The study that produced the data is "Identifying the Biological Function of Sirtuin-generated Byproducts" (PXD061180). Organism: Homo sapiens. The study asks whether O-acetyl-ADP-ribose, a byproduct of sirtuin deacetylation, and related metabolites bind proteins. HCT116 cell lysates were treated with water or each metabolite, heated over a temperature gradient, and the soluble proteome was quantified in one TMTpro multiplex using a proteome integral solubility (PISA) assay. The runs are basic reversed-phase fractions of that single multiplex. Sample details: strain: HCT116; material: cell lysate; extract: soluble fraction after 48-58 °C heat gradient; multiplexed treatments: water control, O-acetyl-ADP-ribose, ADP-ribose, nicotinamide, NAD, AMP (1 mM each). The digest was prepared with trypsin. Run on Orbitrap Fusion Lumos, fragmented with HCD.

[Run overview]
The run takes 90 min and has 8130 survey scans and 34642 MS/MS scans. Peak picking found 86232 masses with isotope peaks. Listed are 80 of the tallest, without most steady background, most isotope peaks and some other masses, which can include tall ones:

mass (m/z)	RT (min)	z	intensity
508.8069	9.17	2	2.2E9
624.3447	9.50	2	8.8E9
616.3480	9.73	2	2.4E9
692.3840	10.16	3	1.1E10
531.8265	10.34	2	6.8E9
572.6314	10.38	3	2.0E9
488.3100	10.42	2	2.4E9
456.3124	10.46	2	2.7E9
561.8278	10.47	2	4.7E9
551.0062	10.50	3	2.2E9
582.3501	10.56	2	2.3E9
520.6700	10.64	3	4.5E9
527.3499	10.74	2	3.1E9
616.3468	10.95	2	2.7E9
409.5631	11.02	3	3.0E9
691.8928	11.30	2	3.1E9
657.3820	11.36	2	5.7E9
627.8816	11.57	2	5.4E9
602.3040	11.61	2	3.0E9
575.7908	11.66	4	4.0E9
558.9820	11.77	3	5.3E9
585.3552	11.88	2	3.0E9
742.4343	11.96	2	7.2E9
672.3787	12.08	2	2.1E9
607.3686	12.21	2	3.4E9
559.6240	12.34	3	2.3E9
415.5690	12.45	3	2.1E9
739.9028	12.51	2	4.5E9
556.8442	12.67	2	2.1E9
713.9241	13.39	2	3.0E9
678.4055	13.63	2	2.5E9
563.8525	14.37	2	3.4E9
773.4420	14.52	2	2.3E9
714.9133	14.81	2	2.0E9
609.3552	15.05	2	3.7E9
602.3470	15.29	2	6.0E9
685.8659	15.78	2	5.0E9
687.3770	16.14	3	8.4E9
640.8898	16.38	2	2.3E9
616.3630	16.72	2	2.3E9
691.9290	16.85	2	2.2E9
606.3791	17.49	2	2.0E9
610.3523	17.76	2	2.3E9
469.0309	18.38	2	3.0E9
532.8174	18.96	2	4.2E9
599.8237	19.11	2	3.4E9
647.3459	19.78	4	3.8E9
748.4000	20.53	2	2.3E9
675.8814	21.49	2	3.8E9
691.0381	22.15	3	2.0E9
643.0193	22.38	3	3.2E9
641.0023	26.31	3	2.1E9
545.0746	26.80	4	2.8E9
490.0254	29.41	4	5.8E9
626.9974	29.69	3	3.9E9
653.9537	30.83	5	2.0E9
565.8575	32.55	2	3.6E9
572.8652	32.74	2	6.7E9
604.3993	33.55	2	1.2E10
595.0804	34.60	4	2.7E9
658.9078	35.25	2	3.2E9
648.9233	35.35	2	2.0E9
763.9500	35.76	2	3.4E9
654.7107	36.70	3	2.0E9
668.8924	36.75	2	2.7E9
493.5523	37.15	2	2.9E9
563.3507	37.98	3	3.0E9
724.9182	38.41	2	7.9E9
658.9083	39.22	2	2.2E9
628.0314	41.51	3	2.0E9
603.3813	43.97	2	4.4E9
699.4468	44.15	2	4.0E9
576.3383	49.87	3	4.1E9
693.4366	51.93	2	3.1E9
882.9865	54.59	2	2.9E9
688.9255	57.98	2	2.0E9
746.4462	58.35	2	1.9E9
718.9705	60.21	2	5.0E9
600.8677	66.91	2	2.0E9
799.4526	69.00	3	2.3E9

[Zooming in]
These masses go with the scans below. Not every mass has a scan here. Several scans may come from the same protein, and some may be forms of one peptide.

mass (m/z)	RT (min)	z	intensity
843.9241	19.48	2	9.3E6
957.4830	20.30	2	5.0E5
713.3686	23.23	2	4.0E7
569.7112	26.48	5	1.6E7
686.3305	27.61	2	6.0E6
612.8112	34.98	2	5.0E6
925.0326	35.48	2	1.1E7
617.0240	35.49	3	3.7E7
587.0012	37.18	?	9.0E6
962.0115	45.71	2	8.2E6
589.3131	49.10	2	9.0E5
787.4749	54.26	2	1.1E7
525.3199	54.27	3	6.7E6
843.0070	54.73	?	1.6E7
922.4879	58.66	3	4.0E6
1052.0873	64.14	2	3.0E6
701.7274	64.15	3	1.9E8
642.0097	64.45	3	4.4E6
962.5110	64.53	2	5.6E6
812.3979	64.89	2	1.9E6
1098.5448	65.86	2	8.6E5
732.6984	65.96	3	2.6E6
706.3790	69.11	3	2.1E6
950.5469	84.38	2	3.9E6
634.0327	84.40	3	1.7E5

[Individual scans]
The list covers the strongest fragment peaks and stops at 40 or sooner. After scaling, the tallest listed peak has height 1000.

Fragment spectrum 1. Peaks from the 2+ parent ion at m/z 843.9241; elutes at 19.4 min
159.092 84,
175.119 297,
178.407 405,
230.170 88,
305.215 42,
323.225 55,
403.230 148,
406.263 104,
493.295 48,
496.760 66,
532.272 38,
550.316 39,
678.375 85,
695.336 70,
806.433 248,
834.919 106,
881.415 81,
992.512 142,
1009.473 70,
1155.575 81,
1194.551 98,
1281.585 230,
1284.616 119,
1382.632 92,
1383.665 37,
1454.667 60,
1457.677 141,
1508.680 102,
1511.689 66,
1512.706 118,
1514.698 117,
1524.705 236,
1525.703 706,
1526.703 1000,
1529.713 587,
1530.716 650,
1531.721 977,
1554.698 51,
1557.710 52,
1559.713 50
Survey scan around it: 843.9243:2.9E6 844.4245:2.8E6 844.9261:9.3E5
Fragment annotation:
y1+: 175.119
b5+: 806.433
y10+: 1281.585
y3+: 403.230
b6+: 992.512
b8+: 1284.616
p-H2O++: 834.919
b1+: 406.263
y9+: 1194.551
b4+: 678.375
W immonium: 159.092
y6+: 881.415
b7+: 1155.575
y7+: 1009.473
y5+: 695.336
b2+: 493.295
whole tag: 305.215
b3+: 550.316
y4+: 532.272
Top hit: [TMTpro]-TSGQQWYEVER, 99%

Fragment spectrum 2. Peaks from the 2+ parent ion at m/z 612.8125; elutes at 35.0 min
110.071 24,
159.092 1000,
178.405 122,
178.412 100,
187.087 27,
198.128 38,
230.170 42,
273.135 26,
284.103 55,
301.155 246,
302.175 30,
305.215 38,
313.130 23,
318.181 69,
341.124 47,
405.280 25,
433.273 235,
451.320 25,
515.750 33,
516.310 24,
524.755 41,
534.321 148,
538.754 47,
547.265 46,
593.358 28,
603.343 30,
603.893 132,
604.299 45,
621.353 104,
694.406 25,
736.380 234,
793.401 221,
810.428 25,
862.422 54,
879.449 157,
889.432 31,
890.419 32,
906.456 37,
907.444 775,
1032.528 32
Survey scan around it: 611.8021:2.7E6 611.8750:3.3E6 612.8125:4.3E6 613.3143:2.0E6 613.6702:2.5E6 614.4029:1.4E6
Fragment annotation:
W immonium: 159.092
b6+: 907.444
b1+: 433.273
b4+: 736.380
b5+: 793.401
a6+: 879.449
b2+: 534.321
b3+: 621.353
y2+: 318.181
p-NH3++: 604.299
whole tag: 305.215
b6-NH3+: 890.419
b6-H2O+: 889.432
b3-H2O+: 603.343
a3+: 593.358
a1+: 405.280
b2-H2O+: 516.310
Top hit: [TMTpro]-QTSDGNWL, 99%

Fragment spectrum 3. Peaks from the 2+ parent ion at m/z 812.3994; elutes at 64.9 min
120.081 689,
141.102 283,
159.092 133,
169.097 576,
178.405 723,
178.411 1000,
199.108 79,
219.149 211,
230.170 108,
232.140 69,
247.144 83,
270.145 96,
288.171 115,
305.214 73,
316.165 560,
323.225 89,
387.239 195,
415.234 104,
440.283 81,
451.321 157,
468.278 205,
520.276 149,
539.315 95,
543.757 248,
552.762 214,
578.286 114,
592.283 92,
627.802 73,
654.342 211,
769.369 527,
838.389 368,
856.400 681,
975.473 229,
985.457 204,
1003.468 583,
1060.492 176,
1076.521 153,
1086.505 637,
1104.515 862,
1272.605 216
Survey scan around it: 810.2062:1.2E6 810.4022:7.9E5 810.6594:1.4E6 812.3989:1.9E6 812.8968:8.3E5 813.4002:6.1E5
Fragment annotation:
b7+: 1104.515
F immonium: 120.081
b5+: 856.400
b7-H2O+: 1086.505
b6+: 1003.468
int. PA: 169.097
int. PAF: 316.165
b4+: 769.369
b5-H2O+: 838.389
int. PA-CO: 141.102
a6+: 975.473
b9+: 1272.605
int. FV-CO: 219.149
b3+: 654.342
b1+: 468.278
b6-H2O+: 985.457
a7+: 1076.521
y5+: 520.276
int. PAFV: 415.234
int. TPA: 270.145
b2+: 539.315
int. FV: 247.144
a1+: 440.283
int. TP: 199.108
whole tag: 305.214
Top hit: [TMTpro]-YADDSFTPAFVS, 99%

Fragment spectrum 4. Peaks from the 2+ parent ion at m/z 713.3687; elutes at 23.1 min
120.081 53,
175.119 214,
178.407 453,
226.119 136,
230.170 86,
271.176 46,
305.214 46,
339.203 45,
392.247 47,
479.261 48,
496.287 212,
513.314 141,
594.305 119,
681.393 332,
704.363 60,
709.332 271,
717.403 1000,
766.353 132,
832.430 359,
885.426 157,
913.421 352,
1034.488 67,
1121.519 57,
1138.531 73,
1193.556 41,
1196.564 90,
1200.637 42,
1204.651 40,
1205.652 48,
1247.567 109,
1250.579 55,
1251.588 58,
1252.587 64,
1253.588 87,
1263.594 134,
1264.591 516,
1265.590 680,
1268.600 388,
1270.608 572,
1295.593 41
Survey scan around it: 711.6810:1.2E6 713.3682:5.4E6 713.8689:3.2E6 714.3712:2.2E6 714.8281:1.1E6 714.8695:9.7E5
Fragment annotation:
y6+: 717.403
y7+: 832.430
b6+: 913.421
b4+: 709.332
y1+: 175.119
y4-NH3+: 496.287
a6+: 885.426
y4+: 513.314
int. PQ: 226.119
b5+: 766.353
b3+: 594.305
b8+: 1138.531
y9+: 1034.488
p-H2O++: 704.363
F immonium: 120.081
b1+: 392.247
y2-NH3+: 271.176
whole tag: 305.214
int. PQI: 339.203
Top hit: [TMTpro]-SSDDGFPQIR, 99%

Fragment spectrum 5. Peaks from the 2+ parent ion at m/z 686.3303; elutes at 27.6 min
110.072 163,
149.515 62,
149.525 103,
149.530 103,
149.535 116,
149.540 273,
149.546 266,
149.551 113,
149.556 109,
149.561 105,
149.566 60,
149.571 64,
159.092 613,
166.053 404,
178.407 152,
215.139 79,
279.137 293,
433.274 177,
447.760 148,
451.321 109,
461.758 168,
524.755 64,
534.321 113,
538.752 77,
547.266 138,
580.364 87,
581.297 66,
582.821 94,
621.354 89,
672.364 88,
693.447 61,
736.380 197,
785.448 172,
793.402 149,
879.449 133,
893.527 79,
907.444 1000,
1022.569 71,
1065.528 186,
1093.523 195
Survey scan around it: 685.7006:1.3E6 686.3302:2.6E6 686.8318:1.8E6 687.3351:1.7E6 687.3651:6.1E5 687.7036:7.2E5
Against scan 2, this peptide measures about 147.04 Da heavier. Shared peaks include scan 2's b1+, b2+, b3+, b4+, b5+ and b6+.
Fragment annotation:
b6+: 907.444
W immonium: 159.092
y1+: 166.053
y2+: 279.137
b4+: 736.380
b7+: 1093.523
a7+: 1065.528
b1+: 433.274
b5+: 793.402
a6+: 879.449
b2+: 534.321
b3+: 621.354
y2-CH4SO+: 215.139
Top hit: [TMTpro]-QTSDGNWLM[Oxidation], 99%

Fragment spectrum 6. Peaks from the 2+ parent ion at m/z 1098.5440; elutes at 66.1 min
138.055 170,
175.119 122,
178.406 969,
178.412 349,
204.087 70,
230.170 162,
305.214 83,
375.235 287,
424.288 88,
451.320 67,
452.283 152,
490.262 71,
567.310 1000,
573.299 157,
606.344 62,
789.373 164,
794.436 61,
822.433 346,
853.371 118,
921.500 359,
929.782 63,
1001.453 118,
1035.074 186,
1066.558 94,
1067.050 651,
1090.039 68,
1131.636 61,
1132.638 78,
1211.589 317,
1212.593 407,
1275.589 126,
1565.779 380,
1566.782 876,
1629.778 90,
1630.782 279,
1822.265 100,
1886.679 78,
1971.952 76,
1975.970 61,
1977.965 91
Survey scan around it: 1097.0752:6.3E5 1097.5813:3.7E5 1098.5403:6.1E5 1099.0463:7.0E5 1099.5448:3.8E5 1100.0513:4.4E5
Fragment annotation:
b2+: 567.310
y11-CH4SO+ iso1: 1212.593
y15-CH4SO+: 1565.779
b6+: 921.500
b5+: 822.433
y11-CH4SO+: 1211.589
y3+: 375.235
y7-CH4SO+: 789.373
y5-CH4SO+: 573.299
b1+: 452.283
y11+: 1275.589
y1+: 175.119
y9-CH4SO+: 1001.453
y7+: 853.371
y15+: 1629.778
a1+: 424.288
whole tag: 305.214
b8+ iso1: 1132.638
y4+: 490.262
p-NH3++: 1090.039
a5+: 794.436
b8+: 1131.636
Top hit: [TMTpro]-FDPSAVPLPDTDM[Oxidation]DSLR, 99%

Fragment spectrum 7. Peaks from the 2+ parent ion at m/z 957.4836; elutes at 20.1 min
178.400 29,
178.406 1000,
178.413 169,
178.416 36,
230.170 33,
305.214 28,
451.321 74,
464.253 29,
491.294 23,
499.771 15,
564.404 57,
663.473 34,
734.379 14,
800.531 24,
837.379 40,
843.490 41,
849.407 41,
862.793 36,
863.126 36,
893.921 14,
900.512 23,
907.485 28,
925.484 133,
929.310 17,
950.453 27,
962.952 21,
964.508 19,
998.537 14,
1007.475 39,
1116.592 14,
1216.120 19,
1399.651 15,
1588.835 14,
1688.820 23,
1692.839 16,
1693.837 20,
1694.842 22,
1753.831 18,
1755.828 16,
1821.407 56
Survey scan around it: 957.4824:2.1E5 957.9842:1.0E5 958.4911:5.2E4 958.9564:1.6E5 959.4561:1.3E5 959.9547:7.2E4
Fragment annotation:
p-CH4SO++: 925.484
y1+: 451.321
y5-CH4SO+: 843.490
b4+: 849.407
b6+: 1007.475
whole tag: 305.214
y5+: 907.485
b5+: 950.453
y6-CH4SO+: 900.512
b1+: 491.294
y6+: 964.508
b10-CH4SO+: 1399.651
y8-CH4SO+: 1116.592
b3+: 734.379
Top hit: [TMTpro]-WQDDTGPPM[Oxidation]DK[TMTpro], 90%

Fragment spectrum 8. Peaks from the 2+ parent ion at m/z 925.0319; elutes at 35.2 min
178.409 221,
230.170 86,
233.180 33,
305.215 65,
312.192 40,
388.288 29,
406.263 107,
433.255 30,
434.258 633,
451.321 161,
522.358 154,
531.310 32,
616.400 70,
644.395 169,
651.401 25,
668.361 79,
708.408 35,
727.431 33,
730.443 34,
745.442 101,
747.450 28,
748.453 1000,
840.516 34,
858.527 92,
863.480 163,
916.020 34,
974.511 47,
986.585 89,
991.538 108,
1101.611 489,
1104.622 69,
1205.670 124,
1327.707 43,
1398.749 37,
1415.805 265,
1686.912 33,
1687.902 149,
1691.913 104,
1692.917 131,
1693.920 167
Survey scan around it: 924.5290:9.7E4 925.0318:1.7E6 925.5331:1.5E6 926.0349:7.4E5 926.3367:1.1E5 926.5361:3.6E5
Fragment annotation:
y4+: 748.453
b1+: 434.258
b7+: 1101.611
y10+: 1415.805
b3+: 644.395
y5+: 863.480
y1+: 451.321
y2+: 522.358
y8+: 1205.670
y6+: 991.538
a1+: 406.263
b4+: 745.442
b5+: 858.527
b6+: 986.585
int. PITLQD: 668.361
a3+: 616.400
y7+: 1104.622
whole tag: 305.215
y6-NH3+: 974.511
b9+: 1327.707
int. PIT: 312.192
b10+: 1398.749
y10++: 708.408
p-H2O++: 916.020
y4-H2O+: 730.443
b5-H2O+: 840.516
b4-H2O+: 727.431
b2+: 531.310
y3+: 651.401
Top hit: [TMTpro]-EPITLQDPEAK[TMTpro], 99%

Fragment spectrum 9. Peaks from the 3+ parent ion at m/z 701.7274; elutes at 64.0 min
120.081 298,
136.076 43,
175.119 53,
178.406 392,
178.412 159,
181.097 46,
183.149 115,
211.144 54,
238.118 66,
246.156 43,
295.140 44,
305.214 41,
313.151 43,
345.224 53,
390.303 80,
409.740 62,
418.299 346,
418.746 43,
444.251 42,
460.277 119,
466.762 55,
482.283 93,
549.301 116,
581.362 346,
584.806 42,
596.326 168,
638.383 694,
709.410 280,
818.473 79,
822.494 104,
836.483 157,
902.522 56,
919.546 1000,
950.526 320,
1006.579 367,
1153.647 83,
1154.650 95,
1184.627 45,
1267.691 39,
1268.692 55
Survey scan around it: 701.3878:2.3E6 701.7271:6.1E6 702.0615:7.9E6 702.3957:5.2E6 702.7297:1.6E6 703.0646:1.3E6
Fragment annotation:
y8+: 919.546
b3+: 638.383
y9+: 1006.579
b2+: 581.362
b1+: 418.299
b6+: 950.526
F immonium: 120.081
y6+: 709.410
y5+: 596.326
b5+: 836.483
y8++: 460.277
int. PI-CO: 183.149
y7+: 822.494
y10+ iso1: 1154.650
y4+: 482.283
y10+: 1153.647
a1+: 390.303
b5-H2O+: 818.473
y8-NH3+: 902.522
y11+ iso1: 1268.692
int. PI: 211.144
y3+: 345.224
y1+: 175.119
b8+: 1184.627
int. PTN-H2O: 295.140
y2+: 246.156
Y immonium: 136.076
int. PTN: 313.151
whole tag: 305.214
y11+: 1267.691
Top hit: [TMTpro]-LYGPTNFSPIINHVAR, 99%

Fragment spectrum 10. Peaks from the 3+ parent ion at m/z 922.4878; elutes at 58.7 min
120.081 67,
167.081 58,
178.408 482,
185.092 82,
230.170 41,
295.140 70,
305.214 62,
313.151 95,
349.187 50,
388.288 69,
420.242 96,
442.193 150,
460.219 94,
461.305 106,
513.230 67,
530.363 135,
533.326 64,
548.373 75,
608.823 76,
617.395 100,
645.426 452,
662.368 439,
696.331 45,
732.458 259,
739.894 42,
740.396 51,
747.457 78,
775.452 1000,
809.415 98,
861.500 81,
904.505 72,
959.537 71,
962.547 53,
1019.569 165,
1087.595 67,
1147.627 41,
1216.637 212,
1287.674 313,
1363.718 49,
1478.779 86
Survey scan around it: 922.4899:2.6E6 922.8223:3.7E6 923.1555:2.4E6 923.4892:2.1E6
Fragment annotation:
b4+: 775.452
y3+: 645.426
b3+: 662.368
b9+: 1287.674
y4+: 732.458
b8+: 1216.637
y7+: 1019.569
int. PSQE: 442.193
y2-H2O+: 530.363
int. SPK[TMTpro]: 617.395
b1+: 420.242
int. PSQ: 313.151
int. PSFQ: 460.219
y11+: 1478.779
int. PS: 185.092
y5+: 861.500
a4+: 747.457
y2+: 548.373
b6+: 959.537
int. PSQ-H2O: 295.140
F immonium: 120.081
int. PSQEA: 513.230
b7+: 1087.595
b2+: 533.326
whole tag: 305.214
int. PS-H2O: 167.081
y6+: 962.547
y11++ iso1: 740.396
y10-H2O+: 1363.718
y11++: 739.894
y8+: 1147.627
Top hit: [TMTpro]-DLELPSQEAPSFQGTESPK[TMTpro]P, 99%

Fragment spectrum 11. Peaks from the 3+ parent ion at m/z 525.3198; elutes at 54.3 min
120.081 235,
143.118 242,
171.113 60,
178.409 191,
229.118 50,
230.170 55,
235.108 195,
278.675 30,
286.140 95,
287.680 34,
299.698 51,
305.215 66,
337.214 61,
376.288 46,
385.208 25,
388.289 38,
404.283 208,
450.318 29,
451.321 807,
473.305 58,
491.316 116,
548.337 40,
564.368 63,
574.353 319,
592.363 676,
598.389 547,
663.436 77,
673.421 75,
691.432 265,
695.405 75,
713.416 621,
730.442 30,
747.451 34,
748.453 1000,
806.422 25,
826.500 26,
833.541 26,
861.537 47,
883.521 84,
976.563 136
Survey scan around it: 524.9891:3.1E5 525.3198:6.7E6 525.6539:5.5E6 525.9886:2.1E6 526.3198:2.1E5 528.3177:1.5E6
Fragment annotation:
b5+: 748.453
y1+: 451.321
b3+: 592.363
y3+: 713.416
y2+: 598.389
b3-H2O+: 574.353
b4+: 691.432
int. GI-CO: 143.118
F immonium: 120.081
b1+: 404.283
b7+: 976.563
b2+: 491.316
int. GID: 286.140
y5+: 883.521
a4+: 663.436
b4-H2O+: 673.421
y3-H2O+: 695.405
whole tag: 305.215
a3+: 564.368
int. GI: 171.113
b2-H2O+: 473.305
y2++: 299.698
int. ID: 229.118
b6+: 861.537
a1+: 376.288
b5-H2O+: 730.442
a6+: 833.541
y4+: 826.500
int. VGID: 385.208
Top hit: [TMTpro]-VSTVGIDFK[TMTpro], 99%

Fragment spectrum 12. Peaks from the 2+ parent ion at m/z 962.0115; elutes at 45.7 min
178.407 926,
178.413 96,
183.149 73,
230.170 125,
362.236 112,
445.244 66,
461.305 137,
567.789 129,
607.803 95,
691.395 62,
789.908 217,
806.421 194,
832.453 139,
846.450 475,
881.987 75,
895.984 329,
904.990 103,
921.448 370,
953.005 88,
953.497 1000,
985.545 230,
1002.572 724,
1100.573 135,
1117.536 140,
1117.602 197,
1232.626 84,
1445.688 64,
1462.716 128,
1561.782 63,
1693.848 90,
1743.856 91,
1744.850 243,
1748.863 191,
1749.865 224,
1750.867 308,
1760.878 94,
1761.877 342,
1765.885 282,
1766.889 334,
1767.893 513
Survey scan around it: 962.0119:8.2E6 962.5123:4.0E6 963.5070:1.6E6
Fragment annotation:
p-NH3++: 953.497
y9+: 1002.572
b13++: 846.450
b6+: 921.448
b14++: 895.984
y9-NH3+: 985.545
b12++: 789.908
y10+: 1117.602
b5+: 806.421
b8-NH3+: 1117.536
b2+: 461.305
y10-NH3+: 1100.573
b8++: 567.789
y13+: 1462.716
b1+: 362.236
b9-NH3++: 607.803
p-H2O++: 953.005
y11+: 1232.626
int. PIYA: 445.244
y13-NH3+: 1445.688
y14+: 1561.782
b4+: 691.395
Top hit: [TMTpro]-GVTEDDGRPIYALVN, 99%

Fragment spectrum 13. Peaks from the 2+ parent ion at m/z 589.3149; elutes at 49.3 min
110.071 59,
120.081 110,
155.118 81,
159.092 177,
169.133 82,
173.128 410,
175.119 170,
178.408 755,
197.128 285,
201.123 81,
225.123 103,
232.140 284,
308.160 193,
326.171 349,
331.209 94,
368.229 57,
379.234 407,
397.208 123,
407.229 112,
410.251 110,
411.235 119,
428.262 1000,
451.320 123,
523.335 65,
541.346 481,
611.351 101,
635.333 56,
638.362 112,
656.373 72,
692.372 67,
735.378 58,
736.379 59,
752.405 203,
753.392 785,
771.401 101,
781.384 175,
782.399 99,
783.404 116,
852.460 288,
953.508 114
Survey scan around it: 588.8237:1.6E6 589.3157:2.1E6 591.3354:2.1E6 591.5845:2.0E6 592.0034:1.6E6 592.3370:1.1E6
Fragment annotation: none
Top hit: no confident match

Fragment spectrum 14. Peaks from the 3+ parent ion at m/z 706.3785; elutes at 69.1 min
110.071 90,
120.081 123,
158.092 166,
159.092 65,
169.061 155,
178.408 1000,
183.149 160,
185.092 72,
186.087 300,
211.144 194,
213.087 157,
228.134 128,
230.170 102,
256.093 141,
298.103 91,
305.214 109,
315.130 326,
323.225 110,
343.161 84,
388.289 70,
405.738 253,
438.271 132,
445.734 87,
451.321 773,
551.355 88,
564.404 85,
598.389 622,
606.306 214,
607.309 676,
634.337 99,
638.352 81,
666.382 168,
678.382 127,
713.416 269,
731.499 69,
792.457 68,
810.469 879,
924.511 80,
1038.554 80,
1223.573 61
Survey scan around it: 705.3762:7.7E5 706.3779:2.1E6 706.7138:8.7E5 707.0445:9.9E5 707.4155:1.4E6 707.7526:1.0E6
Fragment annotation:
y4+: 810.469
y1+: 451.321
y2+: 598.389
b3+: 315.130
b2+: 186.087
y3+: 713.416
y4++: 405.738
int. PL: 211.144
int. PLINLD: 666.382
a2+: 158.092
int. PL-CO: 183.149
int. PD: 213.087
b2-NH3+: 169.061
int. PLIN: 438.271
int. IN: 228.134
F immonium: 120.081
whole tag: 305.214
b3-NH3+: 298.103
int. PLINL: 551.355
int. NLD: 343.161
b6+: 638.352
y5+: 924.511
y6+: 1038.554
int. PD-CO: 185.092
y4-H2O+: 792.457
Top hit: NAEPLINLDVNNPDFK[TMTpro], 99%

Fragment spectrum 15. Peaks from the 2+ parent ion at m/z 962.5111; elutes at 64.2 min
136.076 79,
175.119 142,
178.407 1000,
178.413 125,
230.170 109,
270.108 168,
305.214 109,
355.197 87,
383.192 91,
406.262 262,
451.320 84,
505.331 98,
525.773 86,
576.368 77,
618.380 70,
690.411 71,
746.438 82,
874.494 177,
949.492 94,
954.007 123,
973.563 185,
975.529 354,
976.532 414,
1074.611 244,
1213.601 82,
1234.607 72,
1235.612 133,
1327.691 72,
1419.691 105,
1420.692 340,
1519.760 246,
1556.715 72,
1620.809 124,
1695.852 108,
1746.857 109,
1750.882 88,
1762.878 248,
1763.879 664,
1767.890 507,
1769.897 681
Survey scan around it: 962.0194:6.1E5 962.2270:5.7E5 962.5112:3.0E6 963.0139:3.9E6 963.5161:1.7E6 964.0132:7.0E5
Fragment annotation:
y7+ iso1: 976.532
y7+: 975.529
b1+: 406.262
y1+: 175.119
p-NH3++: 954.007
whole tag: 305.214
y12+: 1419.691
b2+: 505.331
b7+: 949.492
b9+: 1213.601
Y immonium: 136.076
y10+: 1234.607
b4+: 690.411
Top hit: [TMTpro]-TVGQGSDTYIYIFR, 99%

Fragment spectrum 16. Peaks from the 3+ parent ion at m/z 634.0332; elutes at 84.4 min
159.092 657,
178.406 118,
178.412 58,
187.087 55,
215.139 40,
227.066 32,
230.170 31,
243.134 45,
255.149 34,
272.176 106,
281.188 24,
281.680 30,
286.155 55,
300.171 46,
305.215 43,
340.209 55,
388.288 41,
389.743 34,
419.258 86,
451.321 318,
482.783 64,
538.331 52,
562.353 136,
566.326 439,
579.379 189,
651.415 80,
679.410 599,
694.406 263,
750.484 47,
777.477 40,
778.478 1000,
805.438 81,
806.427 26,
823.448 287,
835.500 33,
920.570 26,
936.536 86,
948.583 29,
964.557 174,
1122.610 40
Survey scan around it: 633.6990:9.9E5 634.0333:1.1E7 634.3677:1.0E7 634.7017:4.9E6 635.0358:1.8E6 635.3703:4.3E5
Fragment annotation:
b4+: 778.478
W immonium: 159.092
b3+: 679.410
b2+: 566.326
y1+: 451.321
y4+: 823.448
y3+: 694.406
y2+: 579.379
b5+: 964.557
y2-NH3+: 562.353
int. WL-CO: 272.176
y5+: 936.536
b1+: 419.258
y4-H2O+: 805.438
a3+: 651.415
int. VW: 286.155
a2+: 538.331
a4+: 750.484
int. WL: 300.171
int. LE: 243.134
whole tag: 305.215
int. LE-CO: 215.139
y6+: 1122.610
y2-NH3++: 281.680
y4-NH3+: 806.427
Top hit: [TMTpro]-NFIVWLEDQK[TMTpro], 99%

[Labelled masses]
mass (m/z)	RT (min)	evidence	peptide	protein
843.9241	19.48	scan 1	[TMTpro]-TSGQQWYEVER	CPNE3
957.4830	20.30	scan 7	[TMTpro]-WQDDTGPPM[Oxidation]DK[TMTpro]	RHBDF2
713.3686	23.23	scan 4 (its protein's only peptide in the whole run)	[TMTpro]-SSDDGFPQIR	SIAE (rests on one peptide)
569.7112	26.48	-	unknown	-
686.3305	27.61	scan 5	[TMTpro]-QTSDGNWLM[Oxidation]	CPNE3
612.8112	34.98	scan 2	[TMTpro]-QTSDGNWL	CPNE3
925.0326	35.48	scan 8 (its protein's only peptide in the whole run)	[TMTpro]-EPITLQDPEAK[TMTpro]	CYB5R2 (rests on one peptide)
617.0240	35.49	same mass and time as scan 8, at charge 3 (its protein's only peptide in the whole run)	[TMTpro]-EPITLQDPEAK[TMTpro]	CYB5R2 (rests on one peptide)
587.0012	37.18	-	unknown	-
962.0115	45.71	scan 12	[TMTpro]-GVTEDDGRPIYALVN	NSMCE1
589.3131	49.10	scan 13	unknown	-
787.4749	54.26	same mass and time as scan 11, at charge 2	[TMTpro]-VSTVGIDFK[TMTpro]	RAB3A (or a close relative)
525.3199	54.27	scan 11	[TMTpro]-VSTVGIDFK[TMTpro]	RAB3A (or a close relative)
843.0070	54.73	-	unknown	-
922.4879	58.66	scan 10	[TMTpro]-DLELPSQEAPSFQGTESPK[TMTpro]P	RHBDF2
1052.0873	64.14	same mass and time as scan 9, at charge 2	[TMTpro]-LYGPTNFSPIINHVAR	CPNE3
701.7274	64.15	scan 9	[TMTpro]-LYGPTNFSPIINHVAR	CPNE3
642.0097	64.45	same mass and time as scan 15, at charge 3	[TMTpro]-TVGQGSDTYIYIFR	M6PR
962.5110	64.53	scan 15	[TMTpro]-TVGQGSDTYIYIFR	M6PR
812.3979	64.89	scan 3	[TMTpro]-YADDSFTPAFVS	RAB3A (or a close relative)
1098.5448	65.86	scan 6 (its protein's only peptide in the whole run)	[TMTpro]-FDPSAVPLPDTDM[Oxidation]DSLR	NSUN6 (rests on one peptide)
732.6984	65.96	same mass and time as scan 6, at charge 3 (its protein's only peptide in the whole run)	[TMTpro]-FDPSAVPLPDTDM[Oxidation]DSLR	NSUN6 (rests on one peptide)
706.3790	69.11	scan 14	NAEPLINLDVNNPDFK[TMTpro]	RTRAF
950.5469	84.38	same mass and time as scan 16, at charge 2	[TMTpro]-NFIVWLEDQK[TMTpro]	RTRAF
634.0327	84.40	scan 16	[TMTpro]-NFIVWLEDQK[TMTpro]	RTRAF

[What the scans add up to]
- Scans 1, 2, 5 and 9: 4 peptides of Copine-3 (CPNE3, O75131). These scans cover residues 37-47, 168-176 and 391-406 of its 537 residues.
- Scans 3 and 11: 2 peptides of Ras-related protein Rab-3A (RAB3A, P20336). These scans cover residues 42-60 of its 220 residues. Each could also come from a close relative.
- Scans 7 and 10: 2 peptides of Inactive rhomboid protein 2 (RHBDF2, Q6PJF5). These scans cover residues 161-180 and 526-536 of its 856 residues.
- Scans 14 and 16: 2 peptides of RNA transcription, translation and transport factor protein (RTRAF, Q9Y224). These scans cover residues 27-36 and 116-131 of its 244 residues.